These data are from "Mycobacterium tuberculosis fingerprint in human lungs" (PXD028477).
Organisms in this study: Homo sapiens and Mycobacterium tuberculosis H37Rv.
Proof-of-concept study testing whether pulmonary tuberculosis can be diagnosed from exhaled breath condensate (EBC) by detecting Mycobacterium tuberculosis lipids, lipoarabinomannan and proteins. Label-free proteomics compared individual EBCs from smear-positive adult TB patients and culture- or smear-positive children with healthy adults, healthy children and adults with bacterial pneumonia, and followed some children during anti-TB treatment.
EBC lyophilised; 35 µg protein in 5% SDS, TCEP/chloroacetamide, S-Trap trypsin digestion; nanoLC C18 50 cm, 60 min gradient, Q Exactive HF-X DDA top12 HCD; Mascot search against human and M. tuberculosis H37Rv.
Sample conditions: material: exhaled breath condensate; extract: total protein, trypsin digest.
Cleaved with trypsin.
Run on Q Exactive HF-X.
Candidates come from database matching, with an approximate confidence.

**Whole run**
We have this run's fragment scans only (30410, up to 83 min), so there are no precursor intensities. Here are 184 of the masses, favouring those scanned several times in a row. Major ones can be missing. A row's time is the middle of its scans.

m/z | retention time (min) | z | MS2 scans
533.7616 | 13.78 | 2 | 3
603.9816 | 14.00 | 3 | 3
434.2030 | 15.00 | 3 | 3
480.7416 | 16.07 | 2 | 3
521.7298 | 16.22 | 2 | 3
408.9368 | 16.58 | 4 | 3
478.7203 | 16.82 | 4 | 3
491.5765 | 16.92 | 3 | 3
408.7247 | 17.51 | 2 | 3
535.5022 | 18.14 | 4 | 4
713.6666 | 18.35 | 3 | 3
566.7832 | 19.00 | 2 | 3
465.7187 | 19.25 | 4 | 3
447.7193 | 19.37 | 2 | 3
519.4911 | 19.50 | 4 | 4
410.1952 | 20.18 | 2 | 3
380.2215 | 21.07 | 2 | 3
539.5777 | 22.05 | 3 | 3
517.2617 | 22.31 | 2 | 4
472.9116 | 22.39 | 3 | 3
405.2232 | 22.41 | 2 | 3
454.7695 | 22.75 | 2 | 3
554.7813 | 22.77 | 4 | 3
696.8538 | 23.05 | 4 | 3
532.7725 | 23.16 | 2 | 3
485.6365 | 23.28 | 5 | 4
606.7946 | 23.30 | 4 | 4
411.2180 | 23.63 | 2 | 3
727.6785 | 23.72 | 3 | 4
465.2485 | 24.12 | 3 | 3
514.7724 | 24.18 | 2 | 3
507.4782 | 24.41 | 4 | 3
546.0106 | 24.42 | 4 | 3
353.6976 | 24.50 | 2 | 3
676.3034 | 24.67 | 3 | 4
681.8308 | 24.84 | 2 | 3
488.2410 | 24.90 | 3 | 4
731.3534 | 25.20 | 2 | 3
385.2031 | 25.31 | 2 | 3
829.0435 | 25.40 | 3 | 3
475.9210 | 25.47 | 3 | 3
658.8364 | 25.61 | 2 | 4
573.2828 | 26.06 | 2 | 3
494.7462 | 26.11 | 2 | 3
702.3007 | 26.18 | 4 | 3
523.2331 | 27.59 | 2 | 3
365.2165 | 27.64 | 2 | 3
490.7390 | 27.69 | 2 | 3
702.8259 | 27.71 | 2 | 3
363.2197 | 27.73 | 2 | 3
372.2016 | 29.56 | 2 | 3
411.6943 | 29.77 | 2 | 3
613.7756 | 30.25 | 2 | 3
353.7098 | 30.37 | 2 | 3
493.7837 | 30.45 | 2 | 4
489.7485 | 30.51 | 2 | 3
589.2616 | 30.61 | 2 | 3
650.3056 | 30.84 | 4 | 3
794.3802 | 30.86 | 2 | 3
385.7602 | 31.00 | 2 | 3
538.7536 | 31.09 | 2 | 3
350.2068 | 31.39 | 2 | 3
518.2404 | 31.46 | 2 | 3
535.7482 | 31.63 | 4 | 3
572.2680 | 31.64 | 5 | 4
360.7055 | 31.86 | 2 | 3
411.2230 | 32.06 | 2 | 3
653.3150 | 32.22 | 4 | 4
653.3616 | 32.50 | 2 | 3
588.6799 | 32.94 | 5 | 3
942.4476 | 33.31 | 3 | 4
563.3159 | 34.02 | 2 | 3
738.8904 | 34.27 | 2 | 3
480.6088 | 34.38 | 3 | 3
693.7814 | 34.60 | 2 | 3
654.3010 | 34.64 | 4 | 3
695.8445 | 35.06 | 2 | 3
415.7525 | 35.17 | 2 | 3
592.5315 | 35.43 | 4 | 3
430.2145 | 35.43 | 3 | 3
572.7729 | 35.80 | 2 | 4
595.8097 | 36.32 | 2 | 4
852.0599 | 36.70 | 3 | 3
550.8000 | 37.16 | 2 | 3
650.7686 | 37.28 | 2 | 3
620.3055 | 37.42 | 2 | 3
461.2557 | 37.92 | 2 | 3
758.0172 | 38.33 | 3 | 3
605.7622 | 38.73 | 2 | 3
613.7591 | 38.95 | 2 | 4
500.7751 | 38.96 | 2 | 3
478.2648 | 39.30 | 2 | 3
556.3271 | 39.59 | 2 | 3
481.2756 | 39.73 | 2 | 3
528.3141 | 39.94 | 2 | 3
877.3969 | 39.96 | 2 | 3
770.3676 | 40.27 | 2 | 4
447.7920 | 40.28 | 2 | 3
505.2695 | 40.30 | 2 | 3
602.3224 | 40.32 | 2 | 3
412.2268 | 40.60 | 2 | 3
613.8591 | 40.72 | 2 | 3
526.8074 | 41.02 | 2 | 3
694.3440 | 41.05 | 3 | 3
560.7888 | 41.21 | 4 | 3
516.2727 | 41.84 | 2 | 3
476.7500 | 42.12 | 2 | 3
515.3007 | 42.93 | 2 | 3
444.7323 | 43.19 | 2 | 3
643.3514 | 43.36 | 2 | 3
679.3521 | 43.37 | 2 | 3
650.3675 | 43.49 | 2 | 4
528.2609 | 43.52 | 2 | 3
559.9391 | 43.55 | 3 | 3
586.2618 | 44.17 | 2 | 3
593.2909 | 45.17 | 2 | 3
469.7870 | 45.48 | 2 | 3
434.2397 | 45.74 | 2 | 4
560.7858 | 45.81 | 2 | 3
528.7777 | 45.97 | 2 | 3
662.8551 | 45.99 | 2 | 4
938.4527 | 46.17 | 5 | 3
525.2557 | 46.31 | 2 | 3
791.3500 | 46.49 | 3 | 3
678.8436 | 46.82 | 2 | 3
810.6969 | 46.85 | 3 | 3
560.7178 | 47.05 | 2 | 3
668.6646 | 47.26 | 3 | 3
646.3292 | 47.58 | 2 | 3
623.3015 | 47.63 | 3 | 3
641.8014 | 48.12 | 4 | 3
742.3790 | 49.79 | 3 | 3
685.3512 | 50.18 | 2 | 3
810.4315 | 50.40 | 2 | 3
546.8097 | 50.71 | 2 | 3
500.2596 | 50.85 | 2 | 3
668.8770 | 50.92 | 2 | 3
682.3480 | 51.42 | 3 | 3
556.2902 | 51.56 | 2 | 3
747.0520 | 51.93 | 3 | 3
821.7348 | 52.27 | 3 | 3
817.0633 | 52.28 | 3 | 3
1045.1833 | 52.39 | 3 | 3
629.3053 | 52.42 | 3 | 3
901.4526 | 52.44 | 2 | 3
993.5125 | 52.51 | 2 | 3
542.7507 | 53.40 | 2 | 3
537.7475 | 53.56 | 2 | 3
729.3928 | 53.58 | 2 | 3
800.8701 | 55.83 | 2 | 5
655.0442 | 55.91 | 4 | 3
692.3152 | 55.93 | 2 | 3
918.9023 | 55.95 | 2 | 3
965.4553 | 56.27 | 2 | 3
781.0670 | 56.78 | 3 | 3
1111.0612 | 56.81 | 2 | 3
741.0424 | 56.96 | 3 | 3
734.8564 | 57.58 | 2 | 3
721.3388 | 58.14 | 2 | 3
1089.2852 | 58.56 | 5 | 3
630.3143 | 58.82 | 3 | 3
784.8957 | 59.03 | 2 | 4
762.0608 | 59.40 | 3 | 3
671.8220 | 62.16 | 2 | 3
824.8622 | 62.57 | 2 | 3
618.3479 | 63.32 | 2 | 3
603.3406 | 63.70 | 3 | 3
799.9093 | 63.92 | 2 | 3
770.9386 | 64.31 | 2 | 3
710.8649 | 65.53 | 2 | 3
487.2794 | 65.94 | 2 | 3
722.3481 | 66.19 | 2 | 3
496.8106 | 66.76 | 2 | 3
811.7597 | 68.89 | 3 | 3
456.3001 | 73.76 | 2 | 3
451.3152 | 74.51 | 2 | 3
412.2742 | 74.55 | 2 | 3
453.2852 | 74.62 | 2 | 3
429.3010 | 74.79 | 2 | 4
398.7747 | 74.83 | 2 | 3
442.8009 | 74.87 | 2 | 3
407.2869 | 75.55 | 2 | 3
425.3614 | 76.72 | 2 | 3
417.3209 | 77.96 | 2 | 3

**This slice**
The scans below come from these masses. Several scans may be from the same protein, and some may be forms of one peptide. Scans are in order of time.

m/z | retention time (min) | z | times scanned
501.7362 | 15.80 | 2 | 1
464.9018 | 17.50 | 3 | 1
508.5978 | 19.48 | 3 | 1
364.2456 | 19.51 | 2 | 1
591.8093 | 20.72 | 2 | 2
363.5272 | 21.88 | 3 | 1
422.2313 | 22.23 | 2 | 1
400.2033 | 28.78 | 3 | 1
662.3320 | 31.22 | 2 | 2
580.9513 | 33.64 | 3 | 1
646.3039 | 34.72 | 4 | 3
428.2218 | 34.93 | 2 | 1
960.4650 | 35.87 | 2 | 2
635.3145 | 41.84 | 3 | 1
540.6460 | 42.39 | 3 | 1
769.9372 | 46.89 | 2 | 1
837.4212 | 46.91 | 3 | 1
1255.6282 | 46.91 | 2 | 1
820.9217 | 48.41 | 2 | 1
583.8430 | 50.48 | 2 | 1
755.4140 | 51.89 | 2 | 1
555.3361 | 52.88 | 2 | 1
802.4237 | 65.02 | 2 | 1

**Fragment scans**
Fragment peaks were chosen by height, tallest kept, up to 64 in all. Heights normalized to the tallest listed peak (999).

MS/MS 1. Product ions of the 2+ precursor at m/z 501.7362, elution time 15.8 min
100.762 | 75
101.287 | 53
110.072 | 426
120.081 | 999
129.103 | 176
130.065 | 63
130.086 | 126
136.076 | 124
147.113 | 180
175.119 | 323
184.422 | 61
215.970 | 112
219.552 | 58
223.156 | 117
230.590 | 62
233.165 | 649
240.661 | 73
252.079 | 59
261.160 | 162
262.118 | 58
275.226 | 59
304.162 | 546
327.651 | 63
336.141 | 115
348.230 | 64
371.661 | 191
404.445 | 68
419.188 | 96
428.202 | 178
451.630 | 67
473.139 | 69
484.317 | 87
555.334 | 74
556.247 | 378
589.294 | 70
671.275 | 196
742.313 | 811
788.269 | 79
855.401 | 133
Labelled peaks: 175.119 y1 +R | 304.162 y2 +E | 419.188 y3 +D | 556.247 y4 +H | 671.275 y5 +D | 336.141 y5++ | 742.313 y6 +A | 371.661 y6++ | 855.401 y7 +L | 428.202 y7++ | 261.160 b2 +FL | 233.165 a2 | 110.072 imm(H) | 120.081 imm(F)
Candidate sequences:
- FLADHDER [0.99]
From: Universal stress protein Rv2624c (Rv2624c, P9WFD5)

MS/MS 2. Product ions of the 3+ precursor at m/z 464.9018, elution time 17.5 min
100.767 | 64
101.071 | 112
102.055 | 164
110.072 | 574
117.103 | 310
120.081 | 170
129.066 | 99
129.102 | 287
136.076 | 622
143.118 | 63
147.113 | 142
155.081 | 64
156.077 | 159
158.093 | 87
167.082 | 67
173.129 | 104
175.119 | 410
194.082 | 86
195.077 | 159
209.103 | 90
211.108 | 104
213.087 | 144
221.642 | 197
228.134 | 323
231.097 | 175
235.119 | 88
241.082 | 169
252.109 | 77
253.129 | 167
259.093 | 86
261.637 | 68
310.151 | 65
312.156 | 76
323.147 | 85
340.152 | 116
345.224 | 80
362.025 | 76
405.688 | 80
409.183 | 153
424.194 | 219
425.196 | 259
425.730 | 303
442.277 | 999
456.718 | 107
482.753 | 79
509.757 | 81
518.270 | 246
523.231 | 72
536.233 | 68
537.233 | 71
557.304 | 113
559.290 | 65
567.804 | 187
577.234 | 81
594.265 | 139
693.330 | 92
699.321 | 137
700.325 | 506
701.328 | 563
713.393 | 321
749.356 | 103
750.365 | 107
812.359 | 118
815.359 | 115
Labelled peaks: 175.119 y1 +R | 345.224 y3 +AV | 442.277 y4 +P | 221.642 y4++ | 557.304 y5 +D | 713.393 y7 +GV | 425.730 y8++ +H | 482.753 y9++ +N | 518.270 y10++ +A | 567.804 y11++ +V | 259.093 b2 +EE | 158.093 y1-NH3 | 509.757 y10-NH3++ | 559.290 y11-NH3++ | 241.082 b2-H2O | 340.152 b3-H2O | 102.055 a1 | 231.097 a2 | 312.156 VDP internal | 323.147 ANH internal | 409.183 HGVD internal | 110.072 imm(H)
Candidate sequences:
- EEVANHGVDPAVR [0.99]
From: Conserved protein (Rv3079c, I6XG43)

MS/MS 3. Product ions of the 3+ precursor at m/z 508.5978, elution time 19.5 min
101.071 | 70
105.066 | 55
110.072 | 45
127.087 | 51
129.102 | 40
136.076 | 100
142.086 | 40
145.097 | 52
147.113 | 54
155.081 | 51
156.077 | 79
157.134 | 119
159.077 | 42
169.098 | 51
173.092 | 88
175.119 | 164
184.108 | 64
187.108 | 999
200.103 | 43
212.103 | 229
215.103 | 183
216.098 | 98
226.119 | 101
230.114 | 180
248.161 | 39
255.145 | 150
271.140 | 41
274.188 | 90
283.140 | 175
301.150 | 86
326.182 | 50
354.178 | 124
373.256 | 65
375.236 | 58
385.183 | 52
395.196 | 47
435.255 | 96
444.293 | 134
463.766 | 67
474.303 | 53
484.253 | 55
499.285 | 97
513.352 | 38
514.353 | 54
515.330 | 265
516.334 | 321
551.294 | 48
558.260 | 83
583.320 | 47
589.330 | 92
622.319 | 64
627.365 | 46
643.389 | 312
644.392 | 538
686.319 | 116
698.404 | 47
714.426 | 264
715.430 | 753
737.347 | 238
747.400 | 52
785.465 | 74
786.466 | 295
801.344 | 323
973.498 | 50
Labelled peaks: 175.119 y1 +R | 274.188 y2 +V | 375.236 y3 +T | 474.303 y4 +V | 589.330 y5 +D | 747.400 y7 +SA | 973.498 y9 +PE | 551.294 b5 | 157.134 a2 | 101.071 imm(Q) | 110.072 imm(H)
Candidate sequences:
- AIQHTPESADVTVR [0.90]
From: histidine kinase (phoR, P71815)

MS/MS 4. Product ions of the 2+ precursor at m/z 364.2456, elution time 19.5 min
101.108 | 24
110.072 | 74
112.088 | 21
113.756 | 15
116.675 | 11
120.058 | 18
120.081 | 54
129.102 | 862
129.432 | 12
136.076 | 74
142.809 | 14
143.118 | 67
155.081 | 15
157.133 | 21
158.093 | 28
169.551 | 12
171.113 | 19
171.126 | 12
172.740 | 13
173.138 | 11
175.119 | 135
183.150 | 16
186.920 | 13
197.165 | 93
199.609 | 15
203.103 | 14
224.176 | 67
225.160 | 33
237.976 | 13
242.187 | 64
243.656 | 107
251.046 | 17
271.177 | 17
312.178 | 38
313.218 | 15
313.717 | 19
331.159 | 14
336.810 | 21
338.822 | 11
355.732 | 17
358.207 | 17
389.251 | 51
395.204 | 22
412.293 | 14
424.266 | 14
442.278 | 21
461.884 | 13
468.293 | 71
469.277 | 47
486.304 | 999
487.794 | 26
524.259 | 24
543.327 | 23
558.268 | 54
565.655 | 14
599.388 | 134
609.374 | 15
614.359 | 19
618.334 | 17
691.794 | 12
Labelled peaks: 389.251 y4 | 486.304 y5 +P | 243.656 y5++ | 599.388 y6 +I | 242.187 b2 +KI | 129.102 y1-H2O | 469.277 y5-NH3 | 224.176 b2-H2O | 225.160 b2-NH3 | 101.108 a1 | 355.732 p-NH3++ | 155.081 PG internal
Candidate sequences:
- KIPGGKK [0.85]
From: 1-phosphatidylinositol 3-phosphate 5-kinase (PIKFYVE, Q9Y2I7, Homo sapiens)

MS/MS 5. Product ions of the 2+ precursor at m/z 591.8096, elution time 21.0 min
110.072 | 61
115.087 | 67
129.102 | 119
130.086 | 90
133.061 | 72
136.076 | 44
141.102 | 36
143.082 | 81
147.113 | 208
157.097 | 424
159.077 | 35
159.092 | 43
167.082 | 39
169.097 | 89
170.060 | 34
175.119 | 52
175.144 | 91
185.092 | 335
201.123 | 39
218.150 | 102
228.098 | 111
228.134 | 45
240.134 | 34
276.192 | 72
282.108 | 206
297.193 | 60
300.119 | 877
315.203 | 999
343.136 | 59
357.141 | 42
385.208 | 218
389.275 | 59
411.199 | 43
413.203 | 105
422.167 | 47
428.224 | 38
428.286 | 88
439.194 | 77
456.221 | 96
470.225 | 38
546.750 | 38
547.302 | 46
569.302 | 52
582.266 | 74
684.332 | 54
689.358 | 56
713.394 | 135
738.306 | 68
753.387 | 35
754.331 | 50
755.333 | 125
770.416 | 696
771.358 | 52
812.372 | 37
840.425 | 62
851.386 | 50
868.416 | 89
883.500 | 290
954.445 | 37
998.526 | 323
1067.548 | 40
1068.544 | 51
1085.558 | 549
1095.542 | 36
Labelled peaks: 147.113 y1 +K | 218.150 y2 +A | 315.203 y3 +P | 428.286 y4 +L | 713.394 y7 +GNN | 770.416 y8 +G | 883.500 y9 +L | 998.526 y10 +D | 1085.558 y11 +S | 185.092 b2 +PS | 300.119 b3 +D | 413.203 b4 +L | 470.225 b5 +G | 755.333 b8 +GNN | 868.416 b9 +L | 129.102 y1-H2O | 130.086 y1-NH3 | 201.123 y2-NH3 | 297.193 y3-H2O | 753.387 y8-NH3 | 1067.548 y11-H2O | 167.082 b2-H2O | 282.108 b3-H2O | 738.306 b8-NH3 | 851.386 b9-NH3 | 157.097 a2 | 385.208 a4 | 840.425 a9 | 141.102 PA-CO internal | 169.097 PA internal | 228.134 NL internal | 343.136 GGNN internal | 1068.544 y11-H2O M+1
Candidate sequences:
- PSDLGGNNLPAK [0.99]
From: Diacylglycerol acyltransferase/mycolyltransferase Ag85A (fbpA, P9WQP3)

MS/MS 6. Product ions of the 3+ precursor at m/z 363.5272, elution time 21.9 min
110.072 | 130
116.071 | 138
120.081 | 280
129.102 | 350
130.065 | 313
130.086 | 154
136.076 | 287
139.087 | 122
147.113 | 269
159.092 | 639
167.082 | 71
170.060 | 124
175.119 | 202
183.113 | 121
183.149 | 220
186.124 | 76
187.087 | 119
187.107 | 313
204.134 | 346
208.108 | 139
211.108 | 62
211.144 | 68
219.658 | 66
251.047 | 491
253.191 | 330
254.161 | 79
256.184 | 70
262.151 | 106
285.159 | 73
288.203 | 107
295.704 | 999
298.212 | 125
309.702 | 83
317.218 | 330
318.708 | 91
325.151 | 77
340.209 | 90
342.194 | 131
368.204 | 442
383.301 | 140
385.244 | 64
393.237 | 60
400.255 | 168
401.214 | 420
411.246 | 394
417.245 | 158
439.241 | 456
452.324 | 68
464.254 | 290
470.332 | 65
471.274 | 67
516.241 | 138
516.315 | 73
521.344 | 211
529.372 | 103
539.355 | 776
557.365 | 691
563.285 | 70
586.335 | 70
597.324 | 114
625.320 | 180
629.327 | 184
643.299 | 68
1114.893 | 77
Labelled peaks: 147.113 y1 +K | 204.134 y2 +G | 317.218 y3 +L | 464.254 y4 +M[Oxidation] | 254.161 b2 +RP | 368.204 b4 +GG | 439.241 b5 +A | 625.320 b6 +W | 129.102 y1-H2O | 130.086 y1-NH3 | 186.124 y2-H2O | 187.107 y2-NH3 | 400.255 y4-CH4SO | 586.335 y5-CH4SO | 340.209 a4 | 411.246 a5 | 597.324 a6 | 342.194 p-CH4SO+++ | 159.092 imm(W)
Candidate sequences:
- RPGGAWM[Oxidation]LGK [0.99]
From: Putative peptidoglycan hydrolase Rv2525c (Rv2525c, I6XEI5)

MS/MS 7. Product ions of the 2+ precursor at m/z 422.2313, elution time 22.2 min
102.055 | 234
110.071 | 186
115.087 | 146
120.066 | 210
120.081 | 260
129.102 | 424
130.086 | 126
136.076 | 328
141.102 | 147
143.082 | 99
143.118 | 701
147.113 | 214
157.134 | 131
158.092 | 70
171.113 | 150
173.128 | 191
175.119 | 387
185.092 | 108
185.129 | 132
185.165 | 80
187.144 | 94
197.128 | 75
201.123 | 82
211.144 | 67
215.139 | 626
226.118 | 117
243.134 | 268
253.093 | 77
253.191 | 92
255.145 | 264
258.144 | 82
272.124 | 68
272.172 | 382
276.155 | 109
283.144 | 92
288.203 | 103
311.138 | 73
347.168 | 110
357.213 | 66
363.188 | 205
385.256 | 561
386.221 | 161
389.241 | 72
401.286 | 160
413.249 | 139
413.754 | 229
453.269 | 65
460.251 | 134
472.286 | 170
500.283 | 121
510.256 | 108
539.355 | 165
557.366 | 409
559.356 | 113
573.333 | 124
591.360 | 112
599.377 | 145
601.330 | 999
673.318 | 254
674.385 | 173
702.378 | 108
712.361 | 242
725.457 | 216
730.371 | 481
Labelled peaks: 175.119 y1 +R | 272.172 y2 +P | 385.256 y3 +I | 500.283 y4 +D | 601.330 y5 +T | 730.371 y6 +E | 243.134 b2 +IE | 158.092 y1-NH3 | 255.145 y2-NH3 | 712.361 y6-H2O | 215.139 a2 | 102.055 imm(E)
Candidate sequences:
- IETDIPR [0.99]
From: Universal stress protein Rv2624c (Rv2624c, P9WFD5)

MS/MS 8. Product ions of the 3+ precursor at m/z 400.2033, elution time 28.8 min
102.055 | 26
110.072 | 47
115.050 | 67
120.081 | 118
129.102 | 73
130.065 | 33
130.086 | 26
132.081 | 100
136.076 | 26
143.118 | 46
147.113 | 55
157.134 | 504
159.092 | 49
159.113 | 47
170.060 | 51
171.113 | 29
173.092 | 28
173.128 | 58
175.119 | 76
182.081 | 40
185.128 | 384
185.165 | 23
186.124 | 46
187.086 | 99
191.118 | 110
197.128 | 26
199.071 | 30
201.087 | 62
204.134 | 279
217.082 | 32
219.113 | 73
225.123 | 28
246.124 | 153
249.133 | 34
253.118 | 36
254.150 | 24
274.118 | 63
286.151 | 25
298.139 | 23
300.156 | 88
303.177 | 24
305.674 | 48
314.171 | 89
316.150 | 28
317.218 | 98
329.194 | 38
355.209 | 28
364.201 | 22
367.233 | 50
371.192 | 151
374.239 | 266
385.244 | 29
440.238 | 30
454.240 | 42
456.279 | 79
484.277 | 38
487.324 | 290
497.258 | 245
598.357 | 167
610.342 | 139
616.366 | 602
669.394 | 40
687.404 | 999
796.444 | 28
Labelled peaks: 175.119 y1 +R | 303.177 y2 +Q | 440.238 y3 +H | 497.258 y4 +G | 249.133 y4++ | 610.342 y5 +I | 305.674 y5++ | 355.209 y6++ +V | 796.444 y7 +S | 371.192 y9+++ +WE | 274.118 b2 +SW | 286.151 y2-NH3 | 454.240 y8-H2O++ | 246.124 a2 | 102.055 imm(E) | 110.072 imm(H) | 159.092 imm(W)
Candidate sequences:
- SWESVIGHQR [0.98]
From: Putative peptidoglycan hydrolase Rv2525c (Rv2525c, I6XEI5)
Probably mixed in: IAELGIGK (2+, m/z 400.75): 147.113 y1 | 185.128 b2 | 204.134 y2 | 314.171 b3 | 317.218 y3 | 374.239 y4 | 484.277 b5 | 487.324 y5 | 616.366 y6 | 687.404 y7

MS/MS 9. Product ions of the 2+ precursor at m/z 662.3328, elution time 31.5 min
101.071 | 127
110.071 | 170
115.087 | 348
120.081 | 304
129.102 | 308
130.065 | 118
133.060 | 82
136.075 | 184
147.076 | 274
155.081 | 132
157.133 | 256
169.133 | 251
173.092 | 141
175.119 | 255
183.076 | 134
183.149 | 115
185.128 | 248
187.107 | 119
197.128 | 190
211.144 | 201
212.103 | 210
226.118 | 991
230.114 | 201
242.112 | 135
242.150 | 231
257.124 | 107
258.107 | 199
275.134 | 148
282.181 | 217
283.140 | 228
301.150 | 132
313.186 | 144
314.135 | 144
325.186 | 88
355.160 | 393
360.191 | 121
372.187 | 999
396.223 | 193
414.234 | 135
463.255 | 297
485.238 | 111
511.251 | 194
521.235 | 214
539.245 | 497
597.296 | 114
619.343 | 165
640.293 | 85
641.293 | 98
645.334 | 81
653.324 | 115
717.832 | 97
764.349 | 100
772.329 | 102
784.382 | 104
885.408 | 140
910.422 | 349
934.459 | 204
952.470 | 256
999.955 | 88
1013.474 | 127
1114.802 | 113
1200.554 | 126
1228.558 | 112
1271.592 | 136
Labelled peaks: 147.076 y2 +GA | 275.134 y3 +Q | 372.187 y4 +P | 597.296 y7 +GPA | 910.422 y10 +PN[Deamidated]T | 185.128 b2 +AL | 242.150 b3 +G | 313.186 b4 +A | 414.234 b5 +T | 784.382 b9 | 952.470 b11 +PA | 257.124 y3-H2O | 258.107 y3-NH3 | 355.160 y4-NH3 | 396.223 b5-H2O | 934.459 b11-H2O | 157.133 a2 | 653.324 p-H2O++ | 212.103 GAT-H2O internal | 226.118 GPA internal | 230.114 GAT internal | 283.140 PQG internal | 314.135 TPN[Deamidated] internal | 539.245 PN[Deamidated]TGPA internal | 101.071 imm(Q)
Candidate sequences:
- ALGATPN[Deamidated]TGPAPQGA [0.95]
From: Diacylglycerol acyltransferase/mycolyltransferase Ag85A (fbpA, P9WQP3)

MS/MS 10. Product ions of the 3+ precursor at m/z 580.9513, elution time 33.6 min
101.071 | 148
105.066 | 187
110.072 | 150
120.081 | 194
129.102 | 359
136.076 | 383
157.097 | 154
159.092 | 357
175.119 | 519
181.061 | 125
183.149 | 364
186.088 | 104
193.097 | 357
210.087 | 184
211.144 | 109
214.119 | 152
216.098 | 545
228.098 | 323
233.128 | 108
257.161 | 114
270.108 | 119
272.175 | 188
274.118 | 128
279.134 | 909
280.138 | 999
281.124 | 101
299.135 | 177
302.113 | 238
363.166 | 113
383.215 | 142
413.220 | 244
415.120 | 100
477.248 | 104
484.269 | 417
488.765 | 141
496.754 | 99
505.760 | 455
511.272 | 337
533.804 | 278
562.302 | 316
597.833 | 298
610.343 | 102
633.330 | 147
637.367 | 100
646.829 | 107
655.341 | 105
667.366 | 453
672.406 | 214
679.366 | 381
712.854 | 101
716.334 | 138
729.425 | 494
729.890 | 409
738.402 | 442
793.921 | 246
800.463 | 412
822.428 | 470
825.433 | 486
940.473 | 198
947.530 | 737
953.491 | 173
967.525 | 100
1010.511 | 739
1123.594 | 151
Labelled peaks: 175.119 y1 +R | 383.215 y3 +HA | 511.272 y4 +Q | 610.343 y5 +V | 667.366 y6 +G | 738.402 y7 +A | 825.433 y8 +S | 413.220 y8++ | 953.491 y10 +GA | 477.248 y10++ | 1010.511 y11 +G | 505.760 y11++ | 1123.594 y12 +L | 562.302 y12++ | 655.341 y13++ +W | 712.854 y14++ +D | 496.754 y11-H2O++ | 646.829 y13-NH3++ | 228.098 b3-H2O | 299.135 b4-H2O | 186.088 GGA internal | 216.098 GAS internal | 101.071 imm(Q) | 110.072 imm(H) | 159.092 imm(W)
Candidate sequences:
- GSTADWLGGASAGVQHAR [0.99]
From: Putative peptidoglycan hydrolase Rv2525c (Rv2525c, I6XEI5)

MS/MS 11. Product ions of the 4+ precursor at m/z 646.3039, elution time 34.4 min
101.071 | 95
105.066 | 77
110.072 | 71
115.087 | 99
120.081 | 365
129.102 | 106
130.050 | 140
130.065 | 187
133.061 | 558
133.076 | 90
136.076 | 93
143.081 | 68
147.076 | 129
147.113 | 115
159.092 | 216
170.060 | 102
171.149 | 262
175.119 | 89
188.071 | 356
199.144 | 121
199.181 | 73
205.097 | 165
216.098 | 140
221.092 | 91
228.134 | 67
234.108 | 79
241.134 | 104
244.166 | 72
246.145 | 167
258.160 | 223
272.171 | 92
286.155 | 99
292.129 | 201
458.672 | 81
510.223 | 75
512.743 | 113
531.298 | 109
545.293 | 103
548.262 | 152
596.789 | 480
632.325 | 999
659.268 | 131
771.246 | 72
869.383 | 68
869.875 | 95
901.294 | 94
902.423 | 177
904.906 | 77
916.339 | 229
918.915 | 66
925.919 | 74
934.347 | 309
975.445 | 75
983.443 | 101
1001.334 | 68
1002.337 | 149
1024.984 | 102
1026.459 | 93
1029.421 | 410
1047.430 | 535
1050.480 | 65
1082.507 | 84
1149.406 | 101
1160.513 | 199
Labelled peaks: none made
Candidate sequences: no confident match

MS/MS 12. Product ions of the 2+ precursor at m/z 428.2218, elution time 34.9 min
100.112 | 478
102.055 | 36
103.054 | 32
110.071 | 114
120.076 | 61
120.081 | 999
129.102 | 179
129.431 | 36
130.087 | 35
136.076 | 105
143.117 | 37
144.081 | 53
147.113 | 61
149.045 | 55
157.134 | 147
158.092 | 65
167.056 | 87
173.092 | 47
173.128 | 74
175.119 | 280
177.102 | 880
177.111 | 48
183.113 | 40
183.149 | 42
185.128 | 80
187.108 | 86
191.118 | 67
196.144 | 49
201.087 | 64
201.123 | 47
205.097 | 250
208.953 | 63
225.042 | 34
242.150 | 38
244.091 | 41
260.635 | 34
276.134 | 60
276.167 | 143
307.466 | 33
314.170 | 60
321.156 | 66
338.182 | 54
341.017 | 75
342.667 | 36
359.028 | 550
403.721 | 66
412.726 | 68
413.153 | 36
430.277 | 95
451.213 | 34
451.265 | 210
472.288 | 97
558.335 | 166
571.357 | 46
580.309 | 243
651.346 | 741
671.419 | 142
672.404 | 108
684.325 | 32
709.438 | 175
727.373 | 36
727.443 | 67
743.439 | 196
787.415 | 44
Labelled peaks: 175.119 y1 +R | 338.182 y2 +Y | 451.265 y3 +L | 580.309 y4 +E | 651.346 y5 +A | 205.097 b2 +GF | 276.134 b3 +A | 158.092 y1-NH3 | 321.156 y2-NH3 | 177.102 a2 | 173.092 AE-CO internal | 201.087 AE internal | 314.170 AEL internal | 102.055 imm(E) | 120.081 imm(F) | 136.076 imm(Y)
Candidate sequences:
- GFAELYR [0.98]
From: histidine kinase (phoR, P71815)

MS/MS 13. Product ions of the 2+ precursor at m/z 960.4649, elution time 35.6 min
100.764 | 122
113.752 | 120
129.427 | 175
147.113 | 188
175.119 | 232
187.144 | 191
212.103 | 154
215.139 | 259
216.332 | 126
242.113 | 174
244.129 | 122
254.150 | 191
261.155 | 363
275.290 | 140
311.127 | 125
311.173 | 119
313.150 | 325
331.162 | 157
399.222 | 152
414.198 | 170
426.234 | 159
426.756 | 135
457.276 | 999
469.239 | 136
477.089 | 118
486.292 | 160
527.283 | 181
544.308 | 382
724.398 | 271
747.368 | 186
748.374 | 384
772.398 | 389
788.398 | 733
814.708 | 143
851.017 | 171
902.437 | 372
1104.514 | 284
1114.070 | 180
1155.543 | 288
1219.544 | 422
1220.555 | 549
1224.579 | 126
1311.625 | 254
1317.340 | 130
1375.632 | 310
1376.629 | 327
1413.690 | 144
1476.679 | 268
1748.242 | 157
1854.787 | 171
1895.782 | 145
Labelled peaks: 147.113 y1 +K | 261.155 y2 +N | 457.276 y4 +PV | 544.308 y5 +S | 788.398 y7 +PM[Oxidation] | 902.437 y8 +N | 1104.514 y10 +MA | 1219.544 y11 +D | 1375.632 y13 +GV | 1476.679 y14 +T | 215.139 b2 +IT | 244.129 y2-NH3 | 724.398 y7-CH4SO | 1155.543 y11-CH4SO | 1311.625 y13-CH4SO | 254.150 b3-H2O | 426.234 b5-H2O | 527.283 b6-H2O | 187.144 a2 | 212.103 NP internal | 311.173 PVN internal | 331.162 TGTA internal | 1220.555 y11 M+1 | 1376.629 y13 M+1
Candidate sequences:
- ITGTATGVDMANPM[Oxidation]SPVNK [0.95]
From: Lipoprotein LpqH (lpqH, P9WK61)

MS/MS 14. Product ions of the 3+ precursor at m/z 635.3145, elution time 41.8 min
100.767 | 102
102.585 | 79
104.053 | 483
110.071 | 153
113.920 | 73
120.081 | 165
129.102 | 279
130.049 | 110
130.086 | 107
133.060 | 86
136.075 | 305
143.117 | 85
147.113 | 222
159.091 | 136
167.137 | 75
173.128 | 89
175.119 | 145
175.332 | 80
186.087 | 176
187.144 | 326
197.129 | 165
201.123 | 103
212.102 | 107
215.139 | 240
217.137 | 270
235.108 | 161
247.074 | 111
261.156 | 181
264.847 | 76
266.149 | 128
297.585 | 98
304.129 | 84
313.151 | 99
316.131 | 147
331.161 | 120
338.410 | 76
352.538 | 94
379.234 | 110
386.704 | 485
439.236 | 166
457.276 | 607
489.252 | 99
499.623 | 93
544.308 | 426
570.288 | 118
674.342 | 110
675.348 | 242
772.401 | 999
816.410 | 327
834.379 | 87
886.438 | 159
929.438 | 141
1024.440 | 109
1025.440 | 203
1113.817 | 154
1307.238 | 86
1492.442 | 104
Against scan 13, the neutral mass is about 15.99 Da lighter. Shared peaks include that scan's b2, y1, y2, y4 and y5. Moved by the same mass: that scan's y7 to 772.401, y8 to 886.438.
Labelled peaks: 147.113 y1 +K | 261.156 y2 +N | 457.276 y4 +PV | 544.308 y5 +S | 675.348 y6 +M | 772.401 y7 +P | 386.704 y7++ | 886.438 y8 +N | 215.139 b2 +IT | 816.410 b9 | 129.102 y1-H2O | 130.086 y1-NH3 | 197.129 b2-H2O | 929.438 b10-H2O | 187.144 a2 | 186.087 AN internal | 212.102 NP internal | 247.074 DM internal | 316.131 PMS internal | 331.161 TGTA internal | 104.053 imm(M)
Candidate sequences:
- ITGTATGVDMANPMSPVNK [0.99]
From: Lipoprotein LpqH (lpqH, P9WK61)

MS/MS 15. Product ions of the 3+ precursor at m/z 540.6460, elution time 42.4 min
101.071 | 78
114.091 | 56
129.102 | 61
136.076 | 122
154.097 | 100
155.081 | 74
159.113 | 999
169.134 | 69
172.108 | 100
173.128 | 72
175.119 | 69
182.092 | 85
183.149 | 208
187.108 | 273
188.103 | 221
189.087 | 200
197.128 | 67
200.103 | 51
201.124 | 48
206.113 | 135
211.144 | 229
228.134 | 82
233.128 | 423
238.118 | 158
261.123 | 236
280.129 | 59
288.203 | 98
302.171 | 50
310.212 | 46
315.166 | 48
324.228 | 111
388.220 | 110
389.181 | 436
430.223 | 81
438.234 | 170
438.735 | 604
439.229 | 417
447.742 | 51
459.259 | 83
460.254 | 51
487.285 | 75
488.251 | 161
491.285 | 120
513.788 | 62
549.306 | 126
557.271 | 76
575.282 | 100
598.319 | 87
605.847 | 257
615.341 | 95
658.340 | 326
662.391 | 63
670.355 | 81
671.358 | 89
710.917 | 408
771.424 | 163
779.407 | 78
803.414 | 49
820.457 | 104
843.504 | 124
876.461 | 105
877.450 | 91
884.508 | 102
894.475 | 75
Labelled peaks: 175.119 y1 +R | 288.203 y2 +L | 513.788 y9++ | 549.306 y10++ +A | 605.847 y11++ +L | 662.391 y12++ +I | 710.917 y13++ +P | 200.103 b2 +QA | 182.092 b2-H2O | 280.129 b3-NH3 | 101.071 a1 | 172.108 a2
Candidate sequences:
- QAPILALGGRPEELR [0.99]
From: Universal stress protein Rv2624c (Rv2624c, P9WFD5)

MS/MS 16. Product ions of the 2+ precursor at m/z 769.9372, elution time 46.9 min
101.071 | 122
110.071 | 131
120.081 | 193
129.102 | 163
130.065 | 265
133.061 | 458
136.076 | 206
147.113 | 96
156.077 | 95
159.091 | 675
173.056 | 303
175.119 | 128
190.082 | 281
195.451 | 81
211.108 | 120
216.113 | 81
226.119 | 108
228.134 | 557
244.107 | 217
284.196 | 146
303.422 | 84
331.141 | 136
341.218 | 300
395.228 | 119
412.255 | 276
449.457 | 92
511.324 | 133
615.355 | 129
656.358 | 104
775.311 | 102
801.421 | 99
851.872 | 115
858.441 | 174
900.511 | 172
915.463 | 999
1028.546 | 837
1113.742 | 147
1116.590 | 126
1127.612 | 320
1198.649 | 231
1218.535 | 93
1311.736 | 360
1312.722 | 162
Labelled peaks: 175.119 y1 +R | 615.355 y6 | 801.421 y8 +GE | 858.441 y9 +G | 915.463 y10 +G | 1028.546 y11 +I | 1127.612 y12 +V | 1198.649 y13 +A | 1311.736 y14 +L | 228.134 b2 +VQ | 341.218 b3 +L | 412.255 b4 +A | 511.324 b5 +V | 211.108 b2-NH3 | 395.228 b4-NH3 | 284.196 LAV internal | 101.071 imm(Q)
Candidate sequences:
- VQLAVIGGGEAGQLAR [0.99]
From: Universal stress protein Rv2624c (Rv2624c, P9WFD5)

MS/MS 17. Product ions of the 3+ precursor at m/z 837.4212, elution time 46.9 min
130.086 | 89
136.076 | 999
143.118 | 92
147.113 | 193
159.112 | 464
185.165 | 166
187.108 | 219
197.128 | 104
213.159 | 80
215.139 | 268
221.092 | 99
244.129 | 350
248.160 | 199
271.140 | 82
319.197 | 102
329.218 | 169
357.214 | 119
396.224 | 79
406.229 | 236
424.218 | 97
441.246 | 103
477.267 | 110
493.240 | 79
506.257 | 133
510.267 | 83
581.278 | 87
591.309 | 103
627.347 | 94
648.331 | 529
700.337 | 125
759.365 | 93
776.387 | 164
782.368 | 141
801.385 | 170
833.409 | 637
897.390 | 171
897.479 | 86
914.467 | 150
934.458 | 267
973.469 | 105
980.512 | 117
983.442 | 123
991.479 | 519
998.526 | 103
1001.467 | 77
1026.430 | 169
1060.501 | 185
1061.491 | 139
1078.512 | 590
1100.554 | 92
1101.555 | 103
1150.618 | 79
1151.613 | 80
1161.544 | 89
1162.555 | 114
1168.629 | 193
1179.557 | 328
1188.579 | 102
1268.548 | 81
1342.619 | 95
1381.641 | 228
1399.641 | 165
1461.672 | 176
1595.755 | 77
Labelled peaks: 147.113 y1 +K | 248.160 y2 +T | 319.197 y3 +A | 406.229 y4 +S | 477.267 y5 +A | 591.309 y6 +N | 648.331 y7 +G | 776.387 y8 +Q | 833.409 y9 +G | 934.458 y10 +T | 991.479 y11 +G | 1078.512 y12 +S | 1179.557 y13 +T | 1342.619 y14 +Y | 1399.641 y15 +G | 187.108 b2 +SV | 244.129 b3 +G | 357.214 b4 +L | 627.347 b7 +GNV | 897.479 b10 +NGV | 998.526 b11 +T | 1168.629 b13 +LG | 130.086 y1-NH3 | 759.365 y8-NH3 | 973.469 y11-H2O | 1060.501 y12-H2O | 1061.491 y12-NH3 | 1161.544 y13-H2O | 581.278 y13-H2O++ | 1381.641 y15-H2O | 1595.755 y17-H2O | 396.224 b5-H2O | 510.267 b6-H2O | 980.512 b11-H2O | 1150.618 b13-H2O | 1151.613 b13-NH3 | 159.112 a2 | 329.218 a4 | 197.128 TL-H2O internal | 215.139 TL internal | 221.092 GY internal | 271.140 GNV internal | 136.076 imm(Y) | 1162.555 y13-H2O M+1
Candidate sequences:
- SVGLGNVNGVTLGYTSGTGQGNASATK [0.99]
From: Lipoprotein LpqH (lpqH, P9WK61)
Probably mixed in: EIETYHNLLEGGQEDFESSGAGK (3+, m/z 837.38): 506.257 y6 | 782.368 y8 | 897.390 y9 | 1026.430 y10

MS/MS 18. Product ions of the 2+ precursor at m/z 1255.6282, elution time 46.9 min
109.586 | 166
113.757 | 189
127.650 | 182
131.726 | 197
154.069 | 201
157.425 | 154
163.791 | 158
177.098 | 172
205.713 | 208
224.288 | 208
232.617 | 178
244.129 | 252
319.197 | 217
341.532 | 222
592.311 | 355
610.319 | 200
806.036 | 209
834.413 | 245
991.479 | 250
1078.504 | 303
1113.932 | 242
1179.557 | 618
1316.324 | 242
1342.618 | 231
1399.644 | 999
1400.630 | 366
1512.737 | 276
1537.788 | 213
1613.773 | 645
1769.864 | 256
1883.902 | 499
The same neutral mass as scan 17, in a different charge state and at about the same time. Recurring here: that scan's b3, y3, y11, y12, y13, y14 and y15.
Labelled peaks: 319.197 y3 +ATK | 991.479 y11 | 1078.504 y12 +S | 1179.557 y13 +T | 1342.618 y14 +Y | 1399.644 y15 +G | 1512.737 y16 +L | 1613.773 y17 +T | 1769.864 y19 +GV | 1883.902 y20 +N | 244.129 b3 +SVG | 610.319 b7-NH3
Candidate sequences:
- SVGLGNVNGVTLGYTSGTGQGNASATK [0.90]
From: Lipoprotein LpqH (lpqH, P9WK61)

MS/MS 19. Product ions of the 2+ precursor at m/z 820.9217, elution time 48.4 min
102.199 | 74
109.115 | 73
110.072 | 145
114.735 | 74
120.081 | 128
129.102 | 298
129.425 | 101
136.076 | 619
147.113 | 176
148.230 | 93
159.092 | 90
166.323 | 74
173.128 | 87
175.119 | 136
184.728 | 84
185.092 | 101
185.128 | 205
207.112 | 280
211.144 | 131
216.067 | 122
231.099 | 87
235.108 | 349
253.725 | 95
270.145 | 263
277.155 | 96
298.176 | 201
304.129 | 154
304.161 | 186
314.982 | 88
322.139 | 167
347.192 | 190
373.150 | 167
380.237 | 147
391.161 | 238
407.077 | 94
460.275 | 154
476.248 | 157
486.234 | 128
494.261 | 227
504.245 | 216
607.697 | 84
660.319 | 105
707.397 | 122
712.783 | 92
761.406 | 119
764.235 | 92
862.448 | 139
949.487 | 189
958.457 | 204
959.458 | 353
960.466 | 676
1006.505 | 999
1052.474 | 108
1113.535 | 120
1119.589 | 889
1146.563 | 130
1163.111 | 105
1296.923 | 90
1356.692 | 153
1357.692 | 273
Labelled peaks: 147.113 y1 +K | 347.192 y3 +AE | 460.275 y4 +L | 761.406 y7 +ATE | 862.448 y8 +T | 949.487 y9 +S | 1006.505 y10 +G | 1119.589 y11 +L | 235.108 b2 +YA | 322.139 b3 +S | 129.102 y1-H2O | 304.129 b3-H2O | 391.161 b4-H2O | 504.245 b5-H2O | 207.112 a2 | 185.128 LA internal | 231.099 TE internal | 136.076 imm(Y)
Candidate sequences:
- YASSILGSTATELAEK [0.99]
From: Universal stress protein Rv2624c (Rv2624c, P9WFD5)

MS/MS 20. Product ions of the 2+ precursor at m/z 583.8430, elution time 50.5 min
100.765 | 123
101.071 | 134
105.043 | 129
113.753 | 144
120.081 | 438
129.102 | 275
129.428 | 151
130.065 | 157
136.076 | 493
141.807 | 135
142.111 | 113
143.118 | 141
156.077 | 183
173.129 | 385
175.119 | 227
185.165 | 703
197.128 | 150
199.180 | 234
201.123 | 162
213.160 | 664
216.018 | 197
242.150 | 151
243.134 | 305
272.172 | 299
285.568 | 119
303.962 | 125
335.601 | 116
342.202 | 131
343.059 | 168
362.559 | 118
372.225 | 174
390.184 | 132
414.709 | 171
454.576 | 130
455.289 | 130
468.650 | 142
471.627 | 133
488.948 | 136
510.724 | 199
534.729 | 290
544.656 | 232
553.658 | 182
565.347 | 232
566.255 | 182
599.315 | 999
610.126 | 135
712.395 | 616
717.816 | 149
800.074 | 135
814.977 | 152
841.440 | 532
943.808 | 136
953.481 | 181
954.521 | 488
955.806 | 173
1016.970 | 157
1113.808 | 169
Labelled peaks: 175.119 y1 +R | 272.172 y2 +P | 599.315 y5 +PTE | 712.395 y6 +L | 841.440 y7 +E | 954.521 y8 +L | 213.160 b2 +VL | 455.289 b4 +LE | 185.165 a2
Candidate sequences:
- VLLELPTEPR [0.99]
From: Conserved protein (Rv3079c, I6XG43)

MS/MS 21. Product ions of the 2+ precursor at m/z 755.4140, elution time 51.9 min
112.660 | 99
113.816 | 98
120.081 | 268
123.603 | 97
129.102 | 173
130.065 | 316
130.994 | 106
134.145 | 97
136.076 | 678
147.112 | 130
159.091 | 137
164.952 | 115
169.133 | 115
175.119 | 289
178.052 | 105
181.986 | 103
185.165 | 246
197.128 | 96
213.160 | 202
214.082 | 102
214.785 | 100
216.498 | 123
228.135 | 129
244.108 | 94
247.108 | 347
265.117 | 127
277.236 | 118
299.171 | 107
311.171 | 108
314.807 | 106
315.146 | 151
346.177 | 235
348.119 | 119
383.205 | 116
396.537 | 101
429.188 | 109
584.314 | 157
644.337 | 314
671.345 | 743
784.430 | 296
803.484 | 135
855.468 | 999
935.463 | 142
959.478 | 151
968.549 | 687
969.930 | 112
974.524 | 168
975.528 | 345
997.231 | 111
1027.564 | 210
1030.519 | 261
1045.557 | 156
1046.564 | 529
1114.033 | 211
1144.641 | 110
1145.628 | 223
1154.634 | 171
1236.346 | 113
Labelled peaks: 175.119 y1 +R | 584.314 y5 | 671.345 y6 +S | 784.430 y7 +I | 855.468 y8 +A | 968.549 y9 +I | 1154.634 y10 +W | 228.135 b2 +LN | 299.171 b3 +A | 383.205 y3-NH3 | 315.146 AGW internal | 429.188 NAGW internal | 159.091 imm(W)
Candidate sequences:
- LNAGWIAISPSPQR [0.99]
From: Conserved protein (Rv3079c, I6XG43)

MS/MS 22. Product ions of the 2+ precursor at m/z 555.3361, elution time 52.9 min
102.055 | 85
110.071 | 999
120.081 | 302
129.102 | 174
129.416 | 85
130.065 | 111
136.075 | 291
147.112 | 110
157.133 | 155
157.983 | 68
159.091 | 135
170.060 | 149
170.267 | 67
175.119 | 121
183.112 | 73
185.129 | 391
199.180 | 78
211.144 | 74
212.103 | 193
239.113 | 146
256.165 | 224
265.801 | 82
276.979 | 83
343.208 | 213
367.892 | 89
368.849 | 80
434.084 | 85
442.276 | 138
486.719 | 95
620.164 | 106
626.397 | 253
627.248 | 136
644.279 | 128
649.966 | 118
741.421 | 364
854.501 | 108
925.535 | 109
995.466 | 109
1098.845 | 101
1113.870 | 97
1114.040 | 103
Labelled peaks: 175.119 y1 +R | 343.208 y3 +PA | 442.276 y4 +V | 626.397 y6 +AL | 741.421 y7 +D | 854.501 y8 +L | 925.535 y9 +A | 185.129 b2 +LA | 256.165 b3 +A | 157.133 a2
Candidate sequences:
- LAALDALVPAR [0.99]
From: DNA ligase B (ligB, P9WNV5)

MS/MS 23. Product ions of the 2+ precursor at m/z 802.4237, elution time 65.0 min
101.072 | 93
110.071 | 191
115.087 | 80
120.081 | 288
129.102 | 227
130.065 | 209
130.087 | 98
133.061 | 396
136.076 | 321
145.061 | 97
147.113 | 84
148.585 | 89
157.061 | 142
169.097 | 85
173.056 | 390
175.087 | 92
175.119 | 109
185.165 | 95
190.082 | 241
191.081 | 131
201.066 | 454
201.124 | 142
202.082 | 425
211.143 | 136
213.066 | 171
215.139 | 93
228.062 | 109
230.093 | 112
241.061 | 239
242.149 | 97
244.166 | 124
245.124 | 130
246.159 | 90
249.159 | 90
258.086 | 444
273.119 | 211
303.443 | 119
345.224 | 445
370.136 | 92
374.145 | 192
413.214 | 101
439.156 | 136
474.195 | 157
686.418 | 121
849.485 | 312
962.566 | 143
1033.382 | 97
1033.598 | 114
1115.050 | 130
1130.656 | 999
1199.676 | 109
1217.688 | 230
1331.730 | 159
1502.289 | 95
Labelled peaks: 175.119 y1 +R | 345.224 y3 +GL | 686.418 y6 +LLD | 849.485 y7 +Y | 962.566 y8 +L | 1033.598 y9 +A | 1130.656 y10 +P | 1217.688 y11 +S | 1331.730 y12 +N | 145.061 b2 +SG | 202.082 b3 +G | 273.119 b4 +A | 474.195 b6 +NS | 1199.676 y11-H2O | 370.136 b5-NH3 | 245.124 a4 | 136.076 imm(Y)
Candidate sequences:
- SGGANSPALYLLDGLR [0.99]
From: Diacylglycerol acyltransferase/mycolyltransferase Ag85A (fbpA, P9WQP3)

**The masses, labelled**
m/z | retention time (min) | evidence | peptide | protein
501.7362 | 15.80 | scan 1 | FLADHDER | Rv2624c
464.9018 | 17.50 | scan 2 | EEVANHGVDPAVR | Conserved protein (I6XG43)
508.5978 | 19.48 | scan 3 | AIQHTPESADVTVR | phoR
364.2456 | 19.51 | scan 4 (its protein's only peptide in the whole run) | KIPGGKK | PIKFYVE (rests on one peptide)
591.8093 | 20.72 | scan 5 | PSDLGGNNLPAK | fbpA
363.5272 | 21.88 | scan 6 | RPGGAWM[Oxidation]LGK | Rv2525c
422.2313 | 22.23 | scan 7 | IETDIPR | Rv2624c
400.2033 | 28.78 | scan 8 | SWESVIGHQR | Rv2525c
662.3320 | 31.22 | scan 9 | ALGATPN[Deamidated]TGPAPQGA | fbpA
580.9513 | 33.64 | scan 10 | GSTADWLGGASAGVQHAR | Rv2525c
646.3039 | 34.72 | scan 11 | unknown | -
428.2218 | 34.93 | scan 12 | GFAELYR | phoR
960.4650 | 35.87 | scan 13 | ITGTATGVDMANPM[Oxidation]SPVNK | lpqH
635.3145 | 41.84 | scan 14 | ITGTATGVDMANPMSPVNK | lpqH
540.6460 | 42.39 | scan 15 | QAPILALGGRPEELR | Rv2624c
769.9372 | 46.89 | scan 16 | VQLAVIGGGEAGQLAR | Rv2624c
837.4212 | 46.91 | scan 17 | SVGLGNVNGVTLGYTSGTGQGNASATK | lpqH
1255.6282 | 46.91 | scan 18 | SVGLGNVNGVTLGYTSGTGQGNASATK | lpqH
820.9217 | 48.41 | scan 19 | YASSILGSTATELAEK | Rv2624c
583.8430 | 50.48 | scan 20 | VLLELPTEPR | Conserved protein (I6XG43)
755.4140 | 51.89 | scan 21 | LNAGWIAISPSPQR | Conserved protein (I6XG43)
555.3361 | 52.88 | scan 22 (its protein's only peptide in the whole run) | LAALDALVPAR | ligB (rests on one peptide)
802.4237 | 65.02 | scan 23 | SGGANSPALYLLDGLR | fbpA

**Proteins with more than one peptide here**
- Scans 1, 7, 15, 16 and 19: 5 peptides of Universal stress protein Rv2624c (Rv2624c, P9WFD5). These scans cover residues 83-89, 116-131, 178-192 and 227-250 of its 272 residues.
- Scans 2, 20 and 21: 3 peptides of Conserved protein (Rv3079c, I6XG43). These scans cover residues 120-132, 193-206 and 248-257 of its 275 residues.
- Scans 3 and 12: 2 peptides of histidine kinase (phoR, P71815). These scans cover residues 270-276 and 374-387 of its 485 residues.
- Scans 5, 9 and 23: 3 peptides of Diacylglycerol acyltransferase/mycolyltransferase Ag85A (fbpA, P9WQP3). These scans cover residues 71-86, 259-270 and 324-338 of its 338 residues.
- Scans 6, 8 and 10: 3 peptides of Putative peptidoglycan hydrolase Rv2525c (Rv2525c, I6XEI5). These scans cover residues 70-79, 105-122 and 162-171 of its 240 residues.
- Scans 13, 14, 17 and 18: 2 peptides of Lipoprotein LpqH (lpqH, P9WK61). These scans cover residues 99-125 and 132-150 of its 159 residues.